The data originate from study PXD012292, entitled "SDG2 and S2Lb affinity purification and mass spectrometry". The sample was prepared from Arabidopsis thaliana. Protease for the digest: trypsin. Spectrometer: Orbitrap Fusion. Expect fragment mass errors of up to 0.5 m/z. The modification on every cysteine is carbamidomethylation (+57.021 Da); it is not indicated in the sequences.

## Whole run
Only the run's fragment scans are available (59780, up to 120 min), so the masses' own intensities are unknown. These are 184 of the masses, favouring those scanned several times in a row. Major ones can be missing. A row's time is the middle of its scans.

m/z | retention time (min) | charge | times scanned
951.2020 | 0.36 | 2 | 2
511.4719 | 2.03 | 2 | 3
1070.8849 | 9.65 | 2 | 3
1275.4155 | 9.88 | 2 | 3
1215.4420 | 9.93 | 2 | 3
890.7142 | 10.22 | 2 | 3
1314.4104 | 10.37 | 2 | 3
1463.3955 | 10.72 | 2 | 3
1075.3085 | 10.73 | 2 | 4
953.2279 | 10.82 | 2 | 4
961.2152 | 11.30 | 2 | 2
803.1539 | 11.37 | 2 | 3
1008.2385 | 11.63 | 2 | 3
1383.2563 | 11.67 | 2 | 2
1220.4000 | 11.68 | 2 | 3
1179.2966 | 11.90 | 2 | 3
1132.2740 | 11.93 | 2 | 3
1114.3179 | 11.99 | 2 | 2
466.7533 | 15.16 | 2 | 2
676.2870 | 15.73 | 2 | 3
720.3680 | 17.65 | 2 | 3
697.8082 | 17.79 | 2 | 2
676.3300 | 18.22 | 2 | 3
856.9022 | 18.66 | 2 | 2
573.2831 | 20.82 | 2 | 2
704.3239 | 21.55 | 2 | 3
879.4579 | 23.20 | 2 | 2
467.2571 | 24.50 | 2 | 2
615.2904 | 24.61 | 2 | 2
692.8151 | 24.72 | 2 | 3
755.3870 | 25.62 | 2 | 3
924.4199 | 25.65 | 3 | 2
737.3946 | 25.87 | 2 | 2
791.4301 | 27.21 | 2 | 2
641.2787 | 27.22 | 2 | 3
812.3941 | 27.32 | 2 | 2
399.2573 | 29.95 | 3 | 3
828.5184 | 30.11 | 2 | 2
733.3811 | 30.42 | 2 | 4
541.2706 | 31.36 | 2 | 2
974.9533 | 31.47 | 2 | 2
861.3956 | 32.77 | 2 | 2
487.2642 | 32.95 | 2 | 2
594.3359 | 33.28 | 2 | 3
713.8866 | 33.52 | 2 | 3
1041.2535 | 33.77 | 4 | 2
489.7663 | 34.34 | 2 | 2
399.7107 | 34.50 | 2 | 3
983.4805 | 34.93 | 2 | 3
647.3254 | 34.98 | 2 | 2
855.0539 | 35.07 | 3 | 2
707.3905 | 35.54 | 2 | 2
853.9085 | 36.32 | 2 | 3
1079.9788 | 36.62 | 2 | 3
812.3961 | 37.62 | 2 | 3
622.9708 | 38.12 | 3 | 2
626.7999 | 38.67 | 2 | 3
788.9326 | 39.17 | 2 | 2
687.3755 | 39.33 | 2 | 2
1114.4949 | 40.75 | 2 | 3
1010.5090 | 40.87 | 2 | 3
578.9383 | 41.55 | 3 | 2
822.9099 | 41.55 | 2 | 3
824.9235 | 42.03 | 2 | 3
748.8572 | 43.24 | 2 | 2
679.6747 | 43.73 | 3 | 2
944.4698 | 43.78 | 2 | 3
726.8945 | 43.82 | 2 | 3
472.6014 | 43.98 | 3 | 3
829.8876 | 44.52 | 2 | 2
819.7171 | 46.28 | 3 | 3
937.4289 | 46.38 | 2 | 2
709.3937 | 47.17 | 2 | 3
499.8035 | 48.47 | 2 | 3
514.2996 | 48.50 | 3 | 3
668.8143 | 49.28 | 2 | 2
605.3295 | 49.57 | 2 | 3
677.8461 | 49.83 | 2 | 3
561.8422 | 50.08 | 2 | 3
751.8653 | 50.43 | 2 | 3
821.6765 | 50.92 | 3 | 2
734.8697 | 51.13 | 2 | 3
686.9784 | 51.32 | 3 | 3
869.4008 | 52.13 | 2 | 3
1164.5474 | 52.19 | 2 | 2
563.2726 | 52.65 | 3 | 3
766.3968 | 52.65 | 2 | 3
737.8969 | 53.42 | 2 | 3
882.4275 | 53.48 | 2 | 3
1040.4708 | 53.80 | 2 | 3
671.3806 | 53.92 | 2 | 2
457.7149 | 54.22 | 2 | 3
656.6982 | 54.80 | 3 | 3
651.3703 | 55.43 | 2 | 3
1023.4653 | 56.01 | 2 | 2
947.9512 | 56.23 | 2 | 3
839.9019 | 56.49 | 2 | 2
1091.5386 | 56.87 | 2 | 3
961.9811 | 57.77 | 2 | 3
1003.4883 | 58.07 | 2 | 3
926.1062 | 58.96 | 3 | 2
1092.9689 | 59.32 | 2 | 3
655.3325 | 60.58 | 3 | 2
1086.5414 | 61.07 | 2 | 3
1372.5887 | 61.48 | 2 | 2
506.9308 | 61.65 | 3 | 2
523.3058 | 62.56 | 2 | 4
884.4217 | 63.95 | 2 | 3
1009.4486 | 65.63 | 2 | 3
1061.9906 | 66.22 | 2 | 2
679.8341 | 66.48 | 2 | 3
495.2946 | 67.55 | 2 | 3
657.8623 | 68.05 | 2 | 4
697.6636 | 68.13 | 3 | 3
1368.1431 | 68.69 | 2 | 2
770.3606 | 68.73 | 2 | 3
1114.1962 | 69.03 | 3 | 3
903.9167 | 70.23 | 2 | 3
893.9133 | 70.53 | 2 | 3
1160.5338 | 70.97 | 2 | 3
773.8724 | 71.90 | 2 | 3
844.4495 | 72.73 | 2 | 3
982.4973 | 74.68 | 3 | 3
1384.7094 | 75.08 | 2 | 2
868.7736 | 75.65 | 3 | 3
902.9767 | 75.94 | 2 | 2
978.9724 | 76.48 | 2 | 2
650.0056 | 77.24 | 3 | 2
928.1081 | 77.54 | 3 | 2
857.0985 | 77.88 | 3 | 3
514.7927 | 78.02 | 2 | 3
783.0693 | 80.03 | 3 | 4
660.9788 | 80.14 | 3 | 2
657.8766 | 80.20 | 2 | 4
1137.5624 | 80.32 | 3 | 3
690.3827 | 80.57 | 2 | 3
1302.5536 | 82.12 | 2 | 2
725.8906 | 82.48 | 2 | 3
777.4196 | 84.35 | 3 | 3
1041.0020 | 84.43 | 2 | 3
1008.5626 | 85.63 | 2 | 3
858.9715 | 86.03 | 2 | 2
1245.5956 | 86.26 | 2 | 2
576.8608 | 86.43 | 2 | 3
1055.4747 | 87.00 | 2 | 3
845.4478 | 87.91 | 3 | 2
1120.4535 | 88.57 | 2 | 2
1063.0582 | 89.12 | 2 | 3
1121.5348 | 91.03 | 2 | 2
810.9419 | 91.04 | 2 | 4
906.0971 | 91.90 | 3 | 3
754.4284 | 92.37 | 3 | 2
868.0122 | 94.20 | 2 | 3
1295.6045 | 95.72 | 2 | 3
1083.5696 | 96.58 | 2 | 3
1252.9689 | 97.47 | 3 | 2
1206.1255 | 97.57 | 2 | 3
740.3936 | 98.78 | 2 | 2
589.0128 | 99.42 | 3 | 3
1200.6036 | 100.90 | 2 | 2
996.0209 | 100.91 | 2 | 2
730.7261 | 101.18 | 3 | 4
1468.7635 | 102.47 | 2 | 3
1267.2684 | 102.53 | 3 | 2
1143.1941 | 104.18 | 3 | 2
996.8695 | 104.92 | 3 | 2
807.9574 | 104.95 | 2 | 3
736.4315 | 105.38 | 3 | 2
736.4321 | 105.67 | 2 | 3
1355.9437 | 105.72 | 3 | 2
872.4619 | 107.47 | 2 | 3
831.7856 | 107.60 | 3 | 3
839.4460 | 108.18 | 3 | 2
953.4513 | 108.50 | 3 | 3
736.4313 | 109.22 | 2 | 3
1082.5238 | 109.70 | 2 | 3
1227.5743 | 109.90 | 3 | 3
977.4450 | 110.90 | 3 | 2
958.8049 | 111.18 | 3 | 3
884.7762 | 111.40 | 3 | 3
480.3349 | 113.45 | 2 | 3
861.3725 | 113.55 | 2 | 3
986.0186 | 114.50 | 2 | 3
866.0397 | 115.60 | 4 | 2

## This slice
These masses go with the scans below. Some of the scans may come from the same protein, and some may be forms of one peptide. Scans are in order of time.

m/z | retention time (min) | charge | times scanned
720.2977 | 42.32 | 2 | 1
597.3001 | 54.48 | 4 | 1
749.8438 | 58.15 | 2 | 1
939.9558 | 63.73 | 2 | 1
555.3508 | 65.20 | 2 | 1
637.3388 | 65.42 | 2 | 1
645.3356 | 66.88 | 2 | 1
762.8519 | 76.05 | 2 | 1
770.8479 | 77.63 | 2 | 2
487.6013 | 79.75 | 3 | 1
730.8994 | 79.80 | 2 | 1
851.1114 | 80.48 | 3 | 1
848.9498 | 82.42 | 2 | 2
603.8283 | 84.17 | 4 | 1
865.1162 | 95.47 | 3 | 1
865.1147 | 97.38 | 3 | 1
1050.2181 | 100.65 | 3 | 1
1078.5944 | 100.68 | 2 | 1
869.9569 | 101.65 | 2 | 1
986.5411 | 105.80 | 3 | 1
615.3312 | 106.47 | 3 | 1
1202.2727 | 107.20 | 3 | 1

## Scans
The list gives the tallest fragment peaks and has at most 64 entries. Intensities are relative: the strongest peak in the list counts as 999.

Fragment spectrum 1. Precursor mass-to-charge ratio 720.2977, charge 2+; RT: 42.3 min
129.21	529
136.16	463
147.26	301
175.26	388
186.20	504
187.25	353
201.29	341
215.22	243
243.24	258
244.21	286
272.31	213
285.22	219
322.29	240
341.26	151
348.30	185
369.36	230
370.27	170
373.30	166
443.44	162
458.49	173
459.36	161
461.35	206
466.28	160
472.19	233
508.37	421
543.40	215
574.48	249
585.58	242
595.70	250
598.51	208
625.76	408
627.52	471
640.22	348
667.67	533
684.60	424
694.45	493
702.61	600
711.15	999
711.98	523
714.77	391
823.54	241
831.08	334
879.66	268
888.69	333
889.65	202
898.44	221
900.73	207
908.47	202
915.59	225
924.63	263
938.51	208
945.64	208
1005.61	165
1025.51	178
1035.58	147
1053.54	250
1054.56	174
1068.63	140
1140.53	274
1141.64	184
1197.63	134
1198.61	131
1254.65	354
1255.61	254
Interpreted peaks: 175.26 is y1 +R, 322.29 is y2 +F, 508.37 is y4 +GE, 694.45 is y5 +W, 823.54 is y6 +E, 938.51 is y7 +D, 1053.54 is y8 +D, 1140.53 is y9 +S, 1197.63 is y10 +G, 1254.65 is y11 +G, 186.20 is b2 +AN, 243.24 is b3 +G, 369.36 is b5-H2O, 215.22 is a3, 272.31 is a4, 711.15 is parent-H2O^2+, 1054.56 is y8 isotope, 1141.64 is y9 isotope, 1255.61 is y11 isotope
Candidates:
- ANGGSDDEWGEFR | 0.99
Source protein: Dynamin-related protein 3A (DRP3A, Q8S944)

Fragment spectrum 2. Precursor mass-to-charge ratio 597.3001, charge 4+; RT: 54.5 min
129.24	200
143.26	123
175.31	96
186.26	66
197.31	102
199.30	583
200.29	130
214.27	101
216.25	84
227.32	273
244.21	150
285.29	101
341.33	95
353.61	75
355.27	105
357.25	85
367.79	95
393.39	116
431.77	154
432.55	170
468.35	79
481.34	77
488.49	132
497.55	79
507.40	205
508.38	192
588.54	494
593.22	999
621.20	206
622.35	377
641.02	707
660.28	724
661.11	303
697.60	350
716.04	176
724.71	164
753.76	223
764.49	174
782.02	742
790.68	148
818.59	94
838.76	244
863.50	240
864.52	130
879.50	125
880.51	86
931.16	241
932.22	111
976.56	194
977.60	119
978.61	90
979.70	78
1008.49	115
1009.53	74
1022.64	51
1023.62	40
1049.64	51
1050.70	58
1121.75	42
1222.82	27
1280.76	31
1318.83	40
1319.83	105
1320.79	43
Interpreted peaks: 175.31 is y1 +R, 1049.64 is y9, 1280.76 is y11 +AC, 641.02 is y11^2+, 697.60 is y12^2+ +I, 753.76 is y13^2+ +L, 818.59 is y14^2+ +E, 1008.49 is y17^2+ +LHE, 622.35 is b6, 481.34 is y4-H2O, 355.27 is b4-NH3, 468.35 is b5-NH3, 976.56 is b9-NH3, 660.28 is b12-H2O^2+, 790.68 is y6 or b15-NH3^2+, 593.22 is parent-H2O^4+, 977.60 is b9-NH3 isotope
Candidates:
- NGSLLHEELIACSDGKYNPIR | 0.98
Source protein: At3g52530 (ZRK11, Q9SVD4)

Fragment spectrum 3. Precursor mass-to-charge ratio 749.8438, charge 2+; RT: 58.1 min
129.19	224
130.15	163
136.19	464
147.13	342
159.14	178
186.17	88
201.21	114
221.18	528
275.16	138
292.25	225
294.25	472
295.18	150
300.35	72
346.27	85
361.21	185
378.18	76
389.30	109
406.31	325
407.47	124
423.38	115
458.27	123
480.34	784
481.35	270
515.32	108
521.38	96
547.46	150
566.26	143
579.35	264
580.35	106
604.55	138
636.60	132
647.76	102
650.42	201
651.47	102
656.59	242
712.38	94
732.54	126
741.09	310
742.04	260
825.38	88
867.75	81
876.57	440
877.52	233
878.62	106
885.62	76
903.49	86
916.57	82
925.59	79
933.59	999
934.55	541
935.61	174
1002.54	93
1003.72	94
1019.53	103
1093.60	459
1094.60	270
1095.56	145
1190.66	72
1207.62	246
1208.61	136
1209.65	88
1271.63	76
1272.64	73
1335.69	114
Interpreted peaks: 147.13 is y1 +K, 294.25 is y2 +F, 480.34 is y3 +W, 579.35 is y4 +V, 650.42 is y5 +A, 876.57 is y7 +PE, 933.59 is y8 +G, 1093.60 is y9 +C, 547.46 is y9^2+, 1207.62 is y10 +N, 604.55 is y10^2+, 1335.69 is y12 +GA, 221.18 is b2 +YG, 292.25 is b3 +A, 406.31 is b4 +N, 566.26 is b5 +C, 1019.53 is b10, 129.19 is y1-H2O, 916.57 is y8-NH3, 1190.66 is y10-NH3, 389.30 is b4-NH3, 903.49 is b9-NH3, 1002.54 is b10-NH3, 378.18 is a4, 741.09 is parent-H2O^2+, 159.14 is imm. W, 407.47 is b4 isotope, 481.35 is y3 isotope, 580.35 is y4 isotope, 651.47 is y5 isotope, 877.52 is y7 isotope, 934.55 is y8 isotope, 1094.60 is y9 isotope, 1208.61 is y10 isotope
Candidates:
- YGANCGPEAVWFK | 0.99
Source protein: Chlorophyll a-b binding protein CP26, chloroplastic (LHCB5, Q9XF89)

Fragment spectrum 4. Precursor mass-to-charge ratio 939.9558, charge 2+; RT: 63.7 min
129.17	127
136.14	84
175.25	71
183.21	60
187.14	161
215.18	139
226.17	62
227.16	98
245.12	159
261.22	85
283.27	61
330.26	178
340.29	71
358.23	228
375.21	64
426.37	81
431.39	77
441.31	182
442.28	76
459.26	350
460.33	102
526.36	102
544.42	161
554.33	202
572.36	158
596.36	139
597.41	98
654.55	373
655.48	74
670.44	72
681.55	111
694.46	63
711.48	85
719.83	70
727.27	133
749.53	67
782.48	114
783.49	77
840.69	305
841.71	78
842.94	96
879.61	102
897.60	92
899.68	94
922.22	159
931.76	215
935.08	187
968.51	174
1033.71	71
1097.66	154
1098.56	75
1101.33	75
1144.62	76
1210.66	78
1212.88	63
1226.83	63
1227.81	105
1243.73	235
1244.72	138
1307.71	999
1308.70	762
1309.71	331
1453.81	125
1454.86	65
Interpreted peaks: 596.36 is y6, 897.60 is y9 +DSV, 968.51 is y10 +A, 1210.66 is y12 +LE, 1307.71 is y13 +P, 654.55 is y13^2+, 215.18 is b2 +TL, 330.26 is b3 +D, 459.26 is b4 +E, 572.36 is b5 +L, 129.17 is y1-H2O, 441.31 is b4-H2O, 554.33 is b5-H2O, 187.14 is a2, 431.39 is a4, 544.42 is a5, 782.48 is y8 or b7, 1097.66 is b10 or y11, 460.33 is b4 isotope, 1308.70 is y13 isotope
Candidates:
- TLDELPLEADSVSAGM[Oxidation]SK | 0.99
Source protein: Dynamin-related protein 3A (DRP3A, Q8S944)

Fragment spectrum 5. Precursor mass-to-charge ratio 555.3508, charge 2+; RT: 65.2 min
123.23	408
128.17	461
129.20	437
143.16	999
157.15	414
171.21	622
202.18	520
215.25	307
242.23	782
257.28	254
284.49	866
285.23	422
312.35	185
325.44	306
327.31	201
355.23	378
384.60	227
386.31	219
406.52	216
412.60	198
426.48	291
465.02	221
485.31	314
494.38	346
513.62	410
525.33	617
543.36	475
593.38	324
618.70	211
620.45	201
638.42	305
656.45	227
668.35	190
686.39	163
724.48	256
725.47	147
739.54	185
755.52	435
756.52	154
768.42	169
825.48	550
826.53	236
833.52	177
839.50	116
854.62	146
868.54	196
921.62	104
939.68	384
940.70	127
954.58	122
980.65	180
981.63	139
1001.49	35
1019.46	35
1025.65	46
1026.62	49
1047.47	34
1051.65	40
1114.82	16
Interpreted peaks: 284.49 is y2 +HK, 257.28 is y5^2+ +TAG, 980.65 is y9, 242.23 is b2 +KL, 355.23 is b3 +I, 768.42 is b7, 825.48 is b8 +G, 312.35 is y6-H2O^2+, 327.31 is a3, 826.53 is b8 isotope, 981.63 is y9 isotope
Candidates:
- KLILQTAGHK selected as M+1 | 0.65
- something unlisted | 0.35
Source protein: Phosphoenolpyruvate carboxylase 1 (PPC1, Q9MAH0), if the peptide is right

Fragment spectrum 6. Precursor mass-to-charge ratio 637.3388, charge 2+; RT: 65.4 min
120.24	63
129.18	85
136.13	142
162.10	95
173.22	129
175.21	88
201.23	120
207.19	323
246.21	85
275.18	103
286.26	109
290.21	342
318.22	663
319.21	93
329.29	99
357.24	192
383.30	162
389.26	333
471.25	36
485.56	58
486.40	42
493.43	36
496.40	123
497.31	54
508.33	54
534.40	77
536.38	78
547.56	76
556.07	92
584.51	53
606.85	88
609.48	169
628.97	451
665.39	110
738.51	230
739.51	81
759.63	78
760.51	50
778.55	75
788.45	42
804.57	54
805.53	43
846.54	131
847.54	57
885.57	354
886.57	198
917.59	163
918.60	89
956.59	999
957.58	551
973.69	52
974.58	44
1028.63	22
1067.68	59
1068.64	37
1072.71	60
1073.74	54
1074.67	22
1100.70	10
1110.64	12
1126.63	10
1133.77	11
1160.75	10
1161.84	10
Interpreted peaks: nothing assigned
Candidates: no confident match

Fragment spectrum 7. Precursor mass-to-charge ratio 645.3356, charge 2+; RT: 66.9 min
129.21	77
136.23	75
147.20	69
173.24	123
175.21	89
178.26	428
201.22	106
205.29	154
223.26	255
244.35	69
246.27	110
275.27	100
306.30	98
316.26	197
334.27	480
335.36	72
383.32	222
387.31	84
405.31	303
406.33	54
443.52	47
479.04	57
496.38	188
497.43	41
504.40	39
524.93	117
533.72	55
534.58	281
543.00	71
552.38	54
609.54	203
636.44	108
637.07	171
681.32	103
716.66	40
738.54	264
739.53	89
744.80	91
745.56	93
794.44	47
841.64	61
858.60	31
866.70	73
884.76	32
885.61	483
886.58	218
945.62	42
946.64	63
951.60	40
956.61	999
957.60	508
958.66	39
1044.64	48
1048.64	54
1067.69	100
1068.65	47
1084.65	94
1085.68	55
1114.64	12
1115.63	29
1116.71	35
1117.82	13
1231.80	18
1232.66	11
Interpreted peaks: 175.21 is y1 +R, 246.27 is y2 +A, 383.32 is y3 +H, 496.38 is y4 +I, 609.54 is y5 +L, 738.54 is y6 +E, 885.61 is y7 +F, 443.52 is y7^2+, 956.61 is y8 +A, 479.04 is y8^2+, 1084.65 is y9 +Q, 543.00 is y9^2+, 334.27 is b2 +[Acetyl]-YQ, 405.31 is b3 +A, 552.38 is b4 +F, 681.32 is b5 +E, 794.44 is b6 +L, 1044.64 is b8 +IH, 1115.63 is b9 +A, 1067.69 is y9-NH3, 316.26 is b2-H2O, 387.31 is b3-H2O, 178.26 is a1, 306.30 is a2, 636.44 is parent-H2O^2+, 136.23 is imm. Y, 406.33 is b3 isotope, 497.43 is y4 isotope, 739.53 is y6 isotope, 886.58 is y7 isotope, 957.60 is y8 isotope, 1068.65 is y9-NH3 isotope, 1085.68 is y9 isotope
Candidates:
- [Acetyl]-YQAFELIHAR | 0.85
- something unlisted | 0.15
Source protein: Chlorophyll a-b binding protein CP26, chloroplastic (LHCB5, Q9XF89)

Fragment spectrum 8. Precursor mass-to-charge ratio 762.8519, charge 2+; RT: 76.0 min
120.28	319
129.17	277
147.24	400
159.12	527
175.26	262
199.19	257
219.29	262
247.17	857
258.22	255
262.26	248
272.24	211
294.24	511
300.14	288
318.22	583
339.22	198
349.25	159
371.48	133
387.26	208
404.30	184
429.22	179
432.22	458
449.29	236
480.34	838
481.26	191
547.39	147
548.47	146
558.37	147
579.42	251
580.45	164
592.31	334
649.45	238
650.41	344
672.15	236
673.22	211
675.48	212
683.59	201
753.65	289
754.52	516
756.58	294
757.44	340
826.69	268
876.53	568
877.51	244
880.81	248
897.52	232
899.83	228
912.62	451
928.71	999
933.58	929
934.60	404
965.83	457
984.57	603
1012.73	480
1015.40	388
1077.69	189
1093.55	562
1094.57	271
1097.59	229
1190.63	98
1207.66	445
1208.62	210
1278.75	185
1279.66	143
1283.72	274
Compared with scan 3, this peptide measures about 26.02 Da heavier. The peaks in common include scan 3's y3, y4, y5, y7, y8, y9, y9^2+ and y10. Moved by the same mass: scan 3's b2 to 247.17, b3 to 318.22, b4 to 432.22, b5 to 592.31.
Interpreted peaks: 147.24 is y1 +K, 294.24 is y2 +F, 480.34 is y3 +W, 579.42 is y4 +V, 650.41 is y5 +A, 876.53 is y7 +PE, 933.58 is y8 +G, 1093.55 is y9 +C, 547.39 is y9^2+, 1207.66 is y10 +N, 1278.75 is y11 +A, 247.17 is b2 +[Delta:H(2)C(2)]-YG, 318.22 is b3 +A, 432.22 is b4 +N, 592.31 is b5 +C, 649.45 is b6 +G, 129.17 is y1-H2O, 1190.63 is y10-NH3, 300.14 is b3-H2O, 219.29 is a2, 404.30 is a4, 120.28 is imm. F, 159.12 is imm. W, 481.26 is y3 isotope, 877.51 is y7 isotope, 934.60 is y8 isotope, 1094.57 is y9 isotope, 1208.62 is y10 isotope, 1279.66 is y11 isotope
Candidates:
- [Delta:H(2)C(2)]-YGANCGPEAVWFK | 0.85
- something unlisted | 0.15
Source protein: Chlorophyll a-b binding protein CP26, chloroplastic (LHCB5, Q9XF89)

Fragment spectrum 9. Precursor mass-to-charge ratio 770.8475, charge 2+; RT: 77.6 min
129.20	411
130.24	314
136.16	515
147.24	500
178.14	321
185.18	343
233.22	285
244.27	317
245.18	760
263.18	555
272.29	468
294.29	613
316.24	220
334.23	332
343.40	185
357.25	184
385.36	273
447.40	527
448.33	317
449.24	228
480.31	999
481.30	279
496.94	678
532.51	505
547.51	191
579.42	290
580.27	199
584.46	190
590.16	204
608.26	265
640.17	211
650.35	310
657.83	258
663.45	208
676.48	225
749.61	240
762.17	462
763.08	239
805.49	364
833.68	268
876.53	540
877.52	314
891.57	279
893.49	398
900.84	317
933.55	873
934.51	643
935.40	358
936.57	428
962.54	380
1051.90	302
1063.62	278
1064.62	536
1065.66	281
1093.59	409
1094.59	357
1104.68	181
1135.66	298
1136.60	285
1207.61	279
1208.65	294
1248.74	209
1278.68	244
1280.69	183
Compared with scan 3, this peptide measures about 42.01 Da heavier. Recurring here: scan 3's y3, y4, y5, y7, y8, y9, y9^2+ and y10. Moved by the same mass: that scan's b2 to 263.18, b3 to 334.23, b5 to 608.26.
Interpreted peaks: 147.24 is y1 +K, 294.29 is y2 +F, 480.31 is y3 +W, 579.42 is y4 +V, 650.35 is y5 +A, 876.53 is y7 +PE, 933.55 is y8 +G, 1093.59 is y9 +C, 547.51 is y9^2+, 1207.61 is y10 +N, 1278.68 is y11 +A, 640.17 is y11^2+, 263.18 is b2 +[Acetyl]-YG, 334.23 is b3 +A, 608.26 is b5 +NC, 962.54 is b9, 129.20 is y1-H2O, 245.18 is b2-H2O, 316.24 is b3-H2O, 590.16 is b5-H2O, 178.14 is a1, 762.17 is parent-H2O^2+, 136.16 is imm. Y, 481.30 is y3 isotope, 877.52 is y7 isotope, 934.51 is y8 isotope, 1094.59 is y9 isotope
Candidates:
- [Acetyl]-YGANCGPEAVWFK | 0.70
- something unlisted | 0.30
Source protein: Chlorophyll a-b binding protein CP26, chloroplastic (LHCB5, Q9XF89), if the peptide is right

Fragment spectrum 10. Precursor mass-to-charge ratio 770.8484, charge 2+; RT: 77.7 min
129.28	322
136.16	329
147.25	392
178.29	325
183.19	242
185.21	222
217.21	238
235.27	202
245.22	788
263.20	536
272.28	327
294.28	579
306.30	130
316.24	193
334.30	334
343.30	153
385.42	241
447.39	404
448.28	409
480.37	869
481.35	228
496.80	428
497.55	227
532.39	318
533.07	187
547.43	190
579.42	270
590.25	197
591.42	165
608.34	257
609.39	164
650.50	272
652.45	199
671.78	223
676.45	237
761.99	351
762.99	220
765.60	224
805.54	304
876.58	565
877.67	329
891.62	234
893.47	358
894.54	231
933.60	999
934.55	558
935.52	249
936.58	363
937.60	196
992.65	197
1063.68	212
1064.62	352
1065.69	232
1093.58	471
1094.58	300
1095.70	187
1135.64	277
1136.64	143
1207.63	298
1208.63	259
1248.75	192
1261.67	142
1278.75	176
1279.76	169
Compared with scan 3, the neutral mass is about 42.01 Da heavier. The peaks in common include that scan's y3, y4, y5, y7, y8, y9, y9^2+ and y10. Shifted by that mass: scan 3's b2 to 263.20, b3 to 334.30, b4 to 448.28, b5 to 608.34.
Interpreted peaks: 147.25 is y1 +K, 294.28 is y2 +F, 480.37 is y3 +W, 579.42 is y4 +V, 650.50 is y5 +A, 876.58 is y7 +PE, 933.60 is y8 +G, 1093.58 is y9 +C, 547.43 is y9^2+, 1207.63 is y10 +N, 1278.75 is y11 +A, 263.20 is b2 +[Acetyl]-YG, 334.30 is b3 +A, 448.28 is b4 +N, 608.34 is b5 +C, 129.28 is y1-H2O, 1261.67 is y11-NH3, 245.22 is b2-H2O, 316.24 is b3-H2O, 590.25 is b5-H2O, 178.29 is a1, 235.27 is a2, 306.30 is a3, 761.99 is parent-H2O^2+, 136.16 is imm. Y, 481.35 is y3 isotope, 877.67 is y7 isotope, 934.55 is y8 isotope, 1094.58 is y9 isotope, 1208.63 is y10 isotope, 1279.76 is y11 isotope
Candidates:
- [Acetyl]-YGANCGPEAVWFK | 0.75
- something unlisted | 0.25
Source protein: Chlorophyll a-b binding protein CP26, chloroplastic (LHCB5, Q9XF89), if the peptide is right

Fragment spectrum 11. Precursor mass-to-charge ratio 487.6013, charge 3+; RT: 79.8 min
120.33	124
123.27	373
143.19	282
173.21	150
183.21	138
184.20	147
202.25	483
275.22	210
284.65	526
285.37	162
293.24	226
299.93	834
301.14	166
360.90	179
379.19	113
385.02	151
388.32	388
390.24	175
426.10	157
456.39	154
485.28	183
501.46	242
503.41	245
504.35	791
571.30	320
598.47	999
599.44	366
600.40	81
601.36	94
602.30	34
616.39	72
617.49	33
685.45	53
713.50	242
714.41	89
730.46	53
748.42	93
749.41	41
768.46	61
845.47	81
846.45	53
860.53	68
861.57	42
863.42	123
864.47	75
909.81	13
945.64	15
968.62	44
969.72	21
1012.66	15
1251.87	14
Interpreted peaks: 388.32 is y4, 501.46 is y5 +L, 598.47 is y6 +P, 299.93 is y6^2+, 713.50 is y7 +D, 860.53 is y8 +F, 293.24 is b2 +[Acetyl]-LH, 390.24 is b3 +P, 504.35 is b5 +GG, 601.36 is b6 +P, 748.42 is b7 +F, 863.42 is b8 +D, 275.22 is b2-H2O, 730.46 is b7-H2O, 845.47 is b8-H2O, 120.33 is imm. F, 599.44 is y6 isotope, 602.30 is b6 isotope, 714.41 is y7 isotope, 749.41 is b7 isotope, 846.45 is b8-H2O isotope, 861.57 is y8 isotope, 864.47 is b8 isotope
Candidates:
- [Acetyl]-LHPGGPFDPLGLAK | 0.80
- something unlisted | 0.20
Source protein: Chlorophyll a-b binding protein CP26, chloroplastic (LHCB5, Q9XF89), if the peptide is right

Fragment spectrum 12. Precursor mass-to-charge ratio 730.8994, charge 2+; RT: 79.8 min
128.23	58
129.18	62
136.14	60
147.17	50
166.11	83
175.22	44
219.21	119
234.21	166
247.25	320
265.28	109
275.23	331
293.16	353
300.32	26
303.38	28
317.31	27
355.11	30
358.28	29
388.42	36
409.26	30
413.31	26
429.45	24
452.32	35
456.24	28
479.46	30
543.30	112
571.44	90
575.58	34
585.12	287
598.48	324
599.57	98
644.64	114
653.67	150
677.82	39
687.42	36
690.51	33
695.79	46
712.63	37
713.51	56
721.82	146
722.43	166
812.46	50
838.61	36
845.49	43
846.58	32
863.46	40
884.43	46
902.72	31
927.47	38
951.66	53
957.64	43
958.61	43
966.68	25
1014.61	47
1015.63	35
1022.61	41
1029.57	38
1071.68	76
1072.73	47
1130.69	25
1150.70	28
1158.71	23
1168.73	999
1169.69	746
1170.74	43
Interpreted peaks: 147.17 is y1 +K, 388.42 is y4 +GLA, 598.48 is y6 +PL, 713.51 is y7 +D, 957.64 is y9 +PF, 479.46 is y9^2+, 1014.61 is y10 +G, 1071.68 is y11 +G, 1168.73 is y12 +P, 585.12 is y12^2+, 653.67 is y13^2+ +H, 293.16 is b2 +[Acetyl]-LH, 863.46 is b8, 1130.69 is b11 +PLG, 129.18 is y1-H2O, 1150.70 is y12-H2O, 644.64 is y13-H2O^2+, 275.23 is b2-H2O, 429.45 is b4-H2O, 845.49 is b8-H2O, 128.23 is a1, 265.28 is a2, 721.82 is parent-H2O^2+, 599.57 is y6 isotope, 1015.63 is y10 isotope, 1072.73 is y11 isotope, 1169.69 is y12 isotope
Candidates:
- [Acetyl]-LHPGGPFDPLGLAK | 0.80
- something unlisted | 0.20
Source protein: Chlorophyll a-b binding protein CP26, chloroplastic (LHCB5, Q9XF89), if the peptide is right

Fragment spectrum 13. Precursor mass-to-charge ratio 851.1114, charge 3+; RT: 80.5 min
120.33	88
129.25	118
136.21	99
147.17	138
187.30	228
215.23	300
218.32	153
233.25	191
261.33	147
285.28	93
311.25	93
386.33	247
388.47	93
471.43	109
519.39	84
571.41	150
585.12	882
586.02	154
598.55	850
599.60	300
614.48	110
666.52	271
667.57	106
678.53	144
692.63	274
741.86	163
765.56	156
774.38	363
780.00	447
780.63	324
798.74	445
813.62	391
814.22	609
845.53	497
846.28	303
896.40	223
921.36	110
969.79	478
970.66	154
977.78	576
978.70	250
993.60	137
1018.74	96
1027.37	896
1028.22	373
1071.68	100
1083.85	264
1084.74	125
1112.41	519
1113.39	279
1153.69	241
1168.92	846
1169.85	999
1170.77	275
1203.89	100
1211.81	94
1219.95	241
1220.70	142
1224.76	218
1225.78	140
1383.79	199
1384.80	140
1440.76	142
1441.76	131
Interpreted peaks: 147.17 is y1 +K, 218.32 is y2 +A, 388.47 is y4 +GL, 598.55 is y6 +PL, 1071.68 is y11, 585.12 is y12^2+ +P, 774.38 is y15^2+ +KLH, 896.40 is y17^2+ +ED, 969.79 is y18^2+ +F, 1027.37 is y19^2+ +D, 1083.85 is y20^2+ +L, 1112.41 is y21^2+ +G, 780.00 is y22^3+ +N, 1219.95 is y23^2+ +T, 813.62 is y23^3+, 215.23 is b2 +IT, 386.33 is b4 +NG, 614.48 is b6 +LD, 1383.79 is b12, 692.63 is b12^2+, 977.78 is b18^2+, 129.25 is y1-H2O, 311.25 is b3-H2O, 187.30 is a2, 471.43 is a5, 1168.92 is y12 or y22^2+, 845.53 is parent-H2O^3+, 120.33 is imm. F, 599.60 is y6 isotope, 1384.80 is b12 isotope
Candidates:
- ITNGLDFEDKLHPGGPFDPLGLAK | 0.99
Source protein: Chlorophyll a-b binding protein CP26, chloroplastic (LHCB5, Q9XF89)

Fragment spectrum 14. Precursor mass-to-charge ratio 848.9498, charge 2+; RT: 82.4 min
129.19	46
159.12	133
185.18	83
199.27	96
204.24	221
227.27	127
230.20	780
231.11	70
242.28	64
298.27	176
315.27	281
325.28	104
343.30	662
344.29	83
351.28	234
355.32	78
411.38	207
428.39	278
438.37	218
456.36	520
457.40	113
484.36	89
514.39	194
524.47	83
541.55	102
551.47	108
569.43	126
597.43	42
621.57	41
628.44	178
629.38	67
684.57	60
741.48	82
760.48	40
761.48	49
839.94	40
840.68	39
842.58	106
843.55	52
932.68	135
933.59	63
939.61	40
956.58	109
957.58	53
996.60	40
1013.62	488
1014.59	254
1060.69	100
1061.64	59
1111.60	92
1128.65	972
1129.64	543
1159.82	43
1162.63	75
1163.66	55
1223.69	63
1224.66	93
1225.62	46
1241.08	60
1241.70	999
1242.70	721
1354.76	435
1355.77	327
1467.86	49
Interpreted peaks: 204.24 is y2 +GK, 351.28 is y3 +F, 514.39 is y4 +Y, 628.44 is y5 +N, 842.58 is y7 +TL, 1013.62 is y9 +GN, 1128.65 is y10 +D, 1241.70 is y11 +L, 621.57 is y11^2+, 1354.76 is y12 +L, 1467.86 is y13 +L, 159.12 is b2 +TG, 230.20 is b3 +A, 343.30 is b4 +L, 456.36 is b5 +L, 569.43 is b6 +L, 684.57 is b7 +D, 129.19 is y1-H2O, 996.60 is y9-NH3, 1111.60 is y10-NH3, 1223.69 is y11-H2O, 1224.66 is y11-NH3, 325.28 is b4-H2O, 438.37 is b5-H2O, 551.47 is b6-H2O, 315.27 is a4, 428.39 is a5, 541.55 is a6, 741.48 is y6 or b8, 956.58 is y8 or b10, 839.94 is parent-H2O^2+, 457.40 is b5 isotope, 629.38 is y5 isotope, 843.55 is y7 isotope, 1014.59 is y9 isotope, 1129.64 is y10 isotope, 1225.62 is y11-NH3 isotope, 1242.70 is y11 isotope, 1355.77 is y12 isotope
Candidates:
- TGALLLDGNTLNYFGK | 0.99
Source protein: Chlorophyll a-b binding protein CP26, chloroplastic (LHCB5, Q9XF89)

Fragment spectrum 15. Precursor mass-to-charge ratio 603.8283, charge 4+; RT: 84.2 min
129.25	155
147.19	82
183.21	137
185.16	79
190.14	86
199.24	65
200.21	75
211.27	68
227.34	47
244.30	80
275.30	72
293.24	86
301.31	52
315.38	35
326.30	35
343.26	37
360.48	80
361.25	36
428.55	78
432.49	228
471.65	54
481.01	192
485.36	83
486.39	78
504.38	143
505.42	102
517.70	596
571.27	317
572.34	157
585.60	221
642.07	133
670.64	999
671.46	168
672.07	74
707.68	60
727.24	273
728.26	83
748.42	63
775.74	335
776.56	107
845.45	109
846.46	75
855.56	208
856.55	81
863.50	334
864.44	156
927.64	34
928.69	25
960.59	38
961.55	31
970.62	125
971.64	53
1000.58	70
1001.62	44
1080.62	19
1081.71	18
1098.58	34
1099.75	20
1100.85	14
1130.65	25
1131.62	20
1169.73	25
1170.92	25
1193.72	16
Interpreted peaks: 147.19 is y1 +K, 315.38 is y6^2+, 855.56 is y8 +PE, 970.62 is y9 +D, 1098.58 is y10 +K, 1169.73 is y11 +A, 585.60 is y11^2+, 642.07 is y12^2+ +L, 670.64 is y13^2+ +G, 727.24 is y14^2+ +L, 485.36 is y14^3+, 775.74 is y15^2+ +P, 517.70 is y15^3+, 293.24 is b2 +[Acetyl]-LH, 504.38 is b5 +PGG, 301.31 is b6^2+ +P, 748.42 is b7 +F, 863.50 is b8 +D, 432.49 is b8^2+, 960.59 is b9 +P, 481.01 is b9^2+, 1130.65 is b11 +LG, 129.25 is y1-H2O, 275.30 is b2-H2O, 845.45 is b8-H2O, 846.46 is b8-H2O isotope, 856.55 is y8 isotope, 864.44 is b8 isotope, 971.64 is y9 isotope, 1099.75 is y10 isotope, 1131.62 is b11 isotope
Candidates:
- [Acetyl]-LHPGGPFDPLGLAKDPEQGALLK | 0.85
- something unlisted | 0.15
Source protein: Chlorophyll a-b binding protein CP26, chloroplastic (LHCB5, Q9XF89)

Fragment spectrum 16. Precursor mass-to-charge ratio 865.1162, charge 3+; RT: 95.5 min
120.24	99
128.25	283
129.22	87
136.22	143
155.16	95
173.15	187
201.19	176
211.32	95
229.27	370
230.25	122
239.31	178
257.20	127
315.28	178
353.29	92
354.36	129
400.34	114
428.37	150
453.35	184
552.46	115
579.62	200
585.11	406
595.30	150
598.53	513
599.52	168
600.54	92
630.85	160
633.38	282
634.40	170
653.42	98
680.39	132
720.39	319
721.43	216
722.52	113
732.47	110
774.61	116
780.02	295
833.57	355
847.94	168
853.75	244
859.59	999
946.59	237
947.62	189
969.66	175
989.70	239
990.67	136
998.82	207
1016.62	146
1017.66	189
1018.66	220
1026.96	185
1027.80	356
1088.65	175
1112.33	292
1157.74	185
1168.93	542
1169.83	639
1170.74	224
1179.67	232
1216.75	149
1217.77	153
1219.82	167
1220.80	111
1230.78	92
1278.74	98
Interpreted peaks: 598.53 is y6, 585.11 is y12^2+, 653.42 is y13^2+ +H, 969.66 is y18^2+, 1026.96 is y19^2+ +D, 1112.33 is y21^2+ +GL, 780.02 is y22^3+ +N, 1219.82 is y23^2+ +T, 257.20 is b2 +[Acetyl]-IT, 428.37 is b4 +NG, 998.82 is b18^2+, 201.19 is y2-NH3, 989.70 is b18-H2O^2+, 1179.67 is b22-H2O^2+, 128.25 is a1, 229.27 is a2, 1168.93 is y22^2+ or y12, 120.24 is imm. F, 599.52 is y6 isotope
Candidates:
- [Acetyl]-ITNGLDFEDKLHPGGPFDPLGLAK | 0.40
- something unlisted | 0.60
Source protein: Chlorophyll a-b binding protein CP26, chloroplastic (LHCB5, Q9XF89), if the peptide is right

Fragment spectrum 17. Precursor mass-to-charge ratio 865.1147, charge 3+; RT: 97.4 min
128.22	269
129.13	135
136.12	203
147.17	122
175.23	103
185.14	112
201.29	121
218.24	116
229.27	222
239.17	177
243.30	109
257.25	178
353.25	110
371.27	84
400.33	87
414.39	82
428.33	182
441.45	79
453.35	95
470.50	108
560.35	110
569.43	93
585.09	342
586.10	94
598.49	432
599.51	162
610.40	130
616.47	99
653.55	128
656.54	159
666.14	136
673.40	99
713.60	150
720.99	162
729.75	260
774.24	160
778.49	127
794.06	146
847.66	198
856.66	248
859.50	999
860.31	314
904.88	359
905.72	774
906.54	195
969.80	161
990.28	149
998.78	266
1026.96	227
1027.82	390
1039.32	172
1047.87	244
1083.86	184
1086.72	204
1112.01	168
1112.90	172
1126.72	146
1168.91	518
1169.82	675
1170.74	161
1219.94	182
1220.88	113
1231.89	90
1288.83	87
Against scan 13, the neutral mass is about 42.01 Da heavier. The peaks in common include that scan's y1, y2, y6, y12^2+, y15^2+, y18^2+, y20^2+ and y23^2+. Moved by the same mass, divided by the ion's charge: that scan's b2 to 257.25, b4 to 428.33, b6 to 656.54, b18^2+ to 998.78.
Interpreted peaks: 147.17 is y1 +K, 218.24 is y2 +A, 598.49 is y6, 585.09 is y12^2+, 653.55 is y13^2+ +H, 774.24 is y15^2+ +KL, 969.80 is y18^2+ +FED, 1083.86 is y20^2+ +LD, 1219.94 is y23^2+ +TNG, 257.25 is b2 +[Acetyl]-IT, 371.27 is b3 +N, 428.33 is b4 +G, 656.54 is b6 +LD, 1288.83 is b11, 998.78 is b18^2+, 201.29 is y2-NH3, 239.17 is b2-H2O, 353.25 is b3-H2O, 128.22 is a1, 229.27 is a2, 400.33 is a4, 713.60 is y7 or b12^2+, 1168.91 is y12 or y22^2+, 859.50 is parent-H2O^3+, 599.51 is y6 isotope
Candidates:
- [Acetyl]-ITNGLDFEDKLHPGGPFDPLGLAK | 0.85
- something unlisted | 0.15
Source protein: Chlorophyll a-b binding protein CP26, chloroplastic (LHCB5, Q9XF89)

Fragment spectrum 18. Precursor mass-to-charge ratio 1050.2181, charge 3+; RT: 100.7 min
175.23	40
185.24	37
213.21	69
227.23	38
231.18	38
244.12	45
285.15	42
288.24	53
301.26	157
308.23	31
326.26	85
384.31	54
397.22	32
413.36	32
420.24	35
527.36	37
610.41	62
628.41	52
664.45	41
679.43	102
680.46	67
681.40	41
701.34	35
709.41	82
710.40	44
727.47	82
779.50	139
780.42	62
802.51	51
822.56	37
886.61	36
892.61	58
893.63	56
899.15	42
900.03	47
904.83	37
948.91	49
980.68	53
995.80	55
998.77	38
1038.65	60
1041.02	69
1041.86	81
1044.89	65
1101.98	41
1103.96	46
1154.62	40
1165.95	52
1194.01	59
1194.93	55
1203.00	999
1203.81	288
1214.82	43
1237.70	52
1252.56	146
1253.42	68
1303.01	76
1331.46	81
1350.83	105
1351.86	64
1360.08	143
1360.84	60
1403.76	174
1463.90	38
Interpreted peaks: 175.23 is y1 +R, 288.24 is y2 +L, 779.50 is y7, 892.61 is y8 +L, 1350.83 is y12, 1463.90 is y13 +L, 1103.96 is y20^2+, 1203.00 is y22^2+ +PT, 1252.56 is y23^2+ +V, 1331.46 is y25^2+ +GT, 1360.08 is y26^2+ +G, 231.18 is b2 +ET, 900.03 is b18^2+, 664.45 is y6-H2O, 213.21 is b2-H2O, 326.26 is b3-H2O, 628.41 is b7-H2O, 727.47 is b8-H2O, 780.42 is y7 isotope, 1351.86 is y12 isotope
Candidates:
- ETISGGTVPTTEVVSQVLGCLQLPHDAALR | 0.90
Source protein: Pentatricopeptide repeat-containing protein MRL1, chloroplastic (MRL1, Q0WLC6)

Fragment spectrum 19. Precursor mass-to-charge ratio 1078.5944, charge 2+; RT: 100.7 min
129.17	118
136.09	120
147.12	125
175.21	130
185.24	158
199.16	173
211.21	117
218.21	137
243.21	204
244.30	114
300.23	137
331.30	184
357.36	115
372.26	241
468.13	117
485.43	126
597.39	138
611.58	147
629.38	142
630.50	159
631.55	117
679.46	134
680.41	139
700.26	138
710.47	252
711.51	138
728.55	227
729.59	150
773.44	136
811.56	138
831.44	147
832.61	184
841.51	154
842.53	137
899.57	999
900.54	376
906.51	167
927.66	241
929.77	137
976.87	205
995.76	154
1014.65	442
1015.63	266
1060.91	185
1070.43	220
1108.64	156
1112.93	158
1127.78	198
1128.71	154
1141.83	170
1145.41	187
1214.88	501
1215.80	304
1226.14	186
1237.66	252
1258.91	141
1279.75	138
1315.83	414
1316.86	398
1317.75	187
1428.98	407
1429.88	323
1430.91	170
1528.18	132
Interpreted peaks: 147.12 is y1 +K, 218.21 is y2 +A, 331.30 is y3 +I, 630.50 is y6 +SIV, 899.57 is y9 +PGD, 1014.65 is y10 +D, 1127.78 is y11 +L, 1214.88 is y12 +S, 1315.83 is y13 +T, 1428.98 is y14 +L, 243.21 is b2 +LE, 372.26 is b3 +E, 485.43 is b4 +L, 629.38 is b6 +GS, 841.51 is b8 +VL, 129.17 is y1-H2O, 710.47 is b7-H2O, 728.55 is b7 or y7-NH3, 711.51 is b7-H2O isotope, 900.54 is y9 isotope, 1015.63 is y10 isotope, 1128.71 is y11 isotope, 1215.80 is y12 isotope, 1316.86 is y13 isotope, 1429.88 is y14 isotope
Candidates:
- LEELGSVLTSLDPGDSIVIAK | 0.99
Source protein: Phosphoenolpyruvate carboxylase 1 (PPC1, Q9MAH0)

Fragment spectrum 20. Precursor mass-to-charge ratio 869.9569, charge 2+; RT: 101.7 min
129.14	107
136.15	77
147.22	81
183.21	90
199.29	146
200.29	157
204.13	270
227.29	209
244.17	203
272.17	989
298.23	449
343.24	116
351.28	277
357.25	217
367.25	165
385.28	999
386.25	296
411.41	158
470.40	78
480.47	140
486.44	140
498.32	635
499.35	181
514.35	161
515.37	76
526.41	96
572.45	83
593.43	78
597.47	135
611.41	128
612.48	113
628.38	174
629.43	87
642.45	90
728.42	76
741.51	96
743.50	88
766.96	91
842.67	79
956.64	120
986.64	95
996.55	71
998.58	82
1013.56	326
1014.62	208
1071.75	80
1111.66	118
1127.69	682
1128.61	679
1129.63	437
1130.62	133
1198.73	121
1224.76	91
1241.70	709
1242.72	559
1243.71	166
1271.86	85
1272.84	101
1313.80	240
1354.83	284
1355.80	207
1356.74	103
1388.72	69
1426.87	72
Compared with scan 14, the neutral mass is about 42.01 Da heavier. The peaks in common include that scan's y3, y4, y5, y7, y9, y10, y11 and y12. Shifted by that mass: scan 14's b3 to 272.17, b4 to 385.28, b5 to 498.32, b6 to 611.41.
Interpreted peaks: 147.22 is y1 +K, 204.13 is y2 +G, 351.28 is y3 +F, 514.35 is y4 +Y, 628.38 is y5 +N, 741.51 is y6 +L, 842.67 is y7 +T, 956.64 is y8 +N, 1013.56 is y9 +G, 1128.61 is y10 +D, 1241.70 is y11 +L, 1354.83 is y12 +L, 272.17 is b3 +[Acetyl]-TGA, 385.28 is b4 +L, 498.32 is b5 +L, 611.41 is b6 +L, 998.58 is b10, 1111.66 is b11 +L, 1388.72 is b13 +NY, 129.14 is y1-H2O, 996.55 is y9-NH3, 1224.76 is y11-NH3, 183.21 is b2-H2O, 367.25 is b4-H2O, 480.47 is b5-H2O, 593.43 is b6-H2O, 244.17 is a3, 357.25 is a4, 470.40 is a5, 136.15 is imm. Y, 386.25 is b4 isotope, 499.35 is b5 isotope, 629.43 is y5 isotope, 1014.62 is y9 isotope, 1129.63 is y10 isotope, 1242.72 is y11 isotope, 1355.80 is y12 isotope
Candidates:
- [Acetyl]-TGALLLDGNTLNYFGK | 0.85
- something unlisted | 0.15
Source protein: Chlorophyll a-b binding protein CP26, chloroplastic (LHCB5, Q9XF89)

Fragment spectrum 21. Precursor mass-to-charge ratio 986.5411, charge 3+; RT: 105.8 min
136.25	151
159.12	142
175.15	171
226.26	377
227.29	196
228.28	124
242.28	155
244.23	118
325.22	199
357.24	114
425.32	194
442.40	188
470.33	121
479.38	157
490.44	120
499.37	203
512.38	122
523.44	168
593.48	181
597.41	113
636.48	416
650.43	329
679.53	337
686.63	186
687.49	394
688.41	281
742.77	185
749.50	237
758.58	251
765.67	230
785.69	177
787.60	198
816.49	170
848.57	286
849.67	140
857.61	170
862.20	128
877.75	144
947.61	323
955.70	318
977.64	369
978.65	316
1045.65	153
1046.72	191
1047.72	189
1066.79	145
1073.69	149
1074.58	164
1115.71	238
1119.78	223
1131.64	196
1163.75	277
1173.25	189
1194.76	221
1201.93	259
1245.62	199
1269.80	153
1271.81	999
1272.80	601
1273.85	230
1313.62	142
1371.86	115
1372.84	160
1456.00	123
Interpreted peaks: 593.48 is y6, 650.43 is y7 +G, 749.50 is y8 +V, 848.57 is y9 +V, 947.61 is y10 +V, 1046.72 is y11 +V, 1271.81 is y13 +PQ, 636.48 is y13^2+, 1456.00 is y15 +AL, 242.28 is b2 +LQ, 357.24 is b3 +D, 470.33 is b4 +I, 816.49 is b7 +FAQ, 1073.69 is b10 +LGS, 787.60 is b15^2+, 977.64 is y20-H2O^2+, 1371.86 is b13-H2O, 1372.84 is b13-NH3, 442.40 is a4, 1045.65 is a10, 849.67 is y9 isotope, 1272.80 is y13 isotope
Candidates:
- LQDIFAQLGSQSTIALPQVVVVGSQSSGK | 0.99
Source protein: Dynamin-related protein 3A (DRP3A, Q8S944)

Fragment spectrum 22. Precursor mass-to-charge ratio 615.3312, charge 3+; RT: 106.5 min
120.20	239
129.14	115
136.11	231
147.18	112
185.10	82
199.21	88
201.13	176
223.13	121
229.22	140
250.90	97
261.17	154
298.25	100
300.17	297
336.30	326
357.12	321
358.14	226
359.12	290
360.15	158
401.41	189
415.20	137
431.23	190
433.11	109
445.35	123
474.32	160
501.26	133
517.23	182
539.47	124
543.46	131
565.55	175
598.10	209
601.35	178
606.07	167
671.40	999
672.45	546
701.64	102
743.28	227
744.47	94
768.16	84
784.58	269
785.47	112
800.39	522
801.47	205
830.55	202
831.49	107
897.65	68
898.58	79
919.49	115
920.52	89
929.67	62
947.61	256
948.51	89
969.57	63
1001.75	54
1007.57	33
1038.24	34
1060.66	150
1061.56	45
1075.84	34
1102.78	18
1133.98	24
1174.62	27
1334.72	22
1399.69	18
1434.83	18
Interpreted peaks: 147.18 is y1 +K, 261.17 is y2 +N, 445.35 is y4 +AL, 223.13 is y4^2+, 671.40 is y6 +PE, 336.30 is y6^2+, 784.58 is y7 +I, 897.65 is y8 +I, 229.22 is b1 +[Acetyl]-W, 300.17 is b2 +A, 431.23 is b3 +M, 601.35 is b5 +LG, 743.28 is b7 +AA, 800.39 is b8 +G, 947.61 is b9 +F, 474.32 is b9^2+, 1060.66 is b10 +I, 1399.69 is b13 +IPE, 129.14 is y1-H2O, 201.13 is a1, 120.20 is imm. F, 744.47 is b7 isotope, 785.47 is y7 isotope, 801.47 is b8 isotope, 948.51 is b9 isotope, 1061.56 is b10 isotope
Candidates:
- [Acetyl]-WAMLGAAGFIIPEALNK | 0.90
Source protein: Chlorophyll a-b binding protein CP26, chloroplastic (LHCB5, Q9XF89)

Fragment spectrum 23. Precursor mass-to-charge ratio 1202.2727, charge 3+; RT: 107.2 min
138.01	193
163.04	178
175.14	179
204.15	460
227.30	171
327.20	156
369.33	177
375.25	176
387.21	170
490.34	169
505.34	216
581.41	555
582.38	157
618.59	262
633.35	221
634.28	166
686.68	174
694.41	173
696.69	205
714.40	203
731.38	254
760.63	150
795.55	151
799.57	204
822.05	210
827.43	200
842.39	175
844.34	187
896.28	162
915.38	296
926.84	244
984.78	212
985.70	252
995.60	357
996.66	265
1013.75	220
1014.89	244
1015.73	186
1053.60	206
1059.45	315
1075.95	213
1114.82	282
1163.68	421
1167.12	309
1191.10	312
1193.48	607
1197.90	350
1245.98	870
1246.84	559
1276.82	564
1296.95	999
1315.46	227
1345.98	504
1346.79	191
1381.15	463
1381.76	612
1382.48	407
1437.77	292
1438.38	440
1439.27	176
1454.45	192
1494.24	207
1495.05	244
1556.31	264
Interpreted peaks: 175.14 is y1 +R, 369.33 is y3 +GH, 581.41 is y5 +PD, 795.55 is y7 +VD, 995.60 is y9 +SI, 1245.98 is y24^2+, 1345.98 is y26^2+ +VT, 1381.15 is y27^2+ +A, 1437.77 is y28^2+ +L, 1494.24 is y29^2+ +I, 505.34 is b4, 618.59 is b5 +L, 731.38 is b6 +I, 844.34 is b7 +L, 327.20 is b3-H2O, 714.40 is b6-NH3, 827.43 is b7-NH3, 915.38 is b8 or y27-H2O^3+, 582.38 is y5 isotope
Candidates:
- QDTCLILAVTPANTDLANSDALQIASIVDPDGHR | 0.90
Source protein: Dynamin-related protein 3A (DRP3A, Q8S944)

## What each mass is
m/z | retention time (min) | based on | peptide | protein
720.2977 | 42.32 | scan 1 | ANGGSDDEWGEFR | DRP3A
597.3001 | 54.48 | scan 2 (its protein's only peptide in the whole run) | NGSLLHEELIACSDGKYNPIR | ZRK11 (rests on one peptide)
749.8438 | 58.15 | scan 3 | YGANCGPEAVWFK | LHCB5
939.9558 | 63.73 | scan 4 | TLDELPLEADSVSAGM[Oxidation]SK | DRP3A
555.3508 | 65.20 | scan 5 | KLILQTAGHK selected as M+1 (uncertain) | PPC1, if the peptide is right
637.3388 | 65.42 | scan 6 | unassigned | -
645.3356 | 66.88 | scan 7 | [Acetyl]-YQAFELIHAR | LHCB5
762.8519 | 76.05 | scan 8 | [Delta:H(2)C(2)]-YGANCGPEAVWFK | LHCB5
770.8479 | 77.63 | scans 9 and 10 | [Acetyl]-YGANCGPEAVWFK (uncertain) | LHCB5, if the peptide is right
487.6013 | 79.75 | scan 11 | [Acetyl]-LHPGGPFDPLGLAK (uncertain) | LHCB5, if the peptide is right
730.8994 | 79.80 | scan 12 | [Acetyl]-LHPGGPFDPLGLAK (uncertain) | LHCB5, if the peptide is right
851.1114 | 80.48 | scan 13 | ITNGLDFEDKLHPGGPFDPLGLAK | LHCB5
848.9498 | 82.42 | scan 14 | TGALLLDGNTLNYFGK | LHCB5
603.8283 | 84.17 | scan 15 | [Acetyl]-LHPGGPFDPLGLAKDPEQGALLK | LHCB5
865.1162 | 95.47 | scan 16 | [Acetyl]-ITNGLDFEDKLHPGGPFDPLGLAK (only a guess) | LHCB5, if the peptide is right
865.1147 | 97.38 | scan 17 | [Acetyl]-ITNGLDFEDKLHPGGPFDPLGLAK | LHCB5
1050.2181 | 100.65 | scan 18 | ETISGGTVPTTEVVSQVLGCLQLPHDAALR | MRL1
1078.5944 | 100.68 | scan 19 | LEELGSVLTSLDPGDSIVIAK | PPC1
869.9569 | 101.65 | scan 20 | [Acetyl]-TGALLLDGNTLNYFGK | LHCB5
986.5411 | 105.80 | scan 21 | LQDIFAQLGSQSTIALPQVVVVGSQSSGK | DRP3A
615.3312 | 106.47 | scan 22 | [Acetyl]-WAMLGAAGFIIPEALNK | LHCB5
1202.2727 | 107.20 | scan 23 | QDTCLILAVTPANTDLANSDALQIASIVDPDGHR | DRP3A

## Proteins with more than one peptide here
- Scans 1, 4, 21 and 23: 4 peptides of Dynamin-related protein 3A (DRP3A, Q8S944). These scans cover residues 44-72, 108-120, 202-235 and 752-769 of its 808 residues.
- Scans 3, 7, 8, 13, 14, 15, 17, 20 and 22: 6 peptides of Chlorophyll a-b binding protein CP26, chloroplastic (LHCB5, Q9XF89). These scans cover residues 110-165 and 190-222 of its 280 residues. Scans 9, 10, 11, 12 and 16 may belong here too.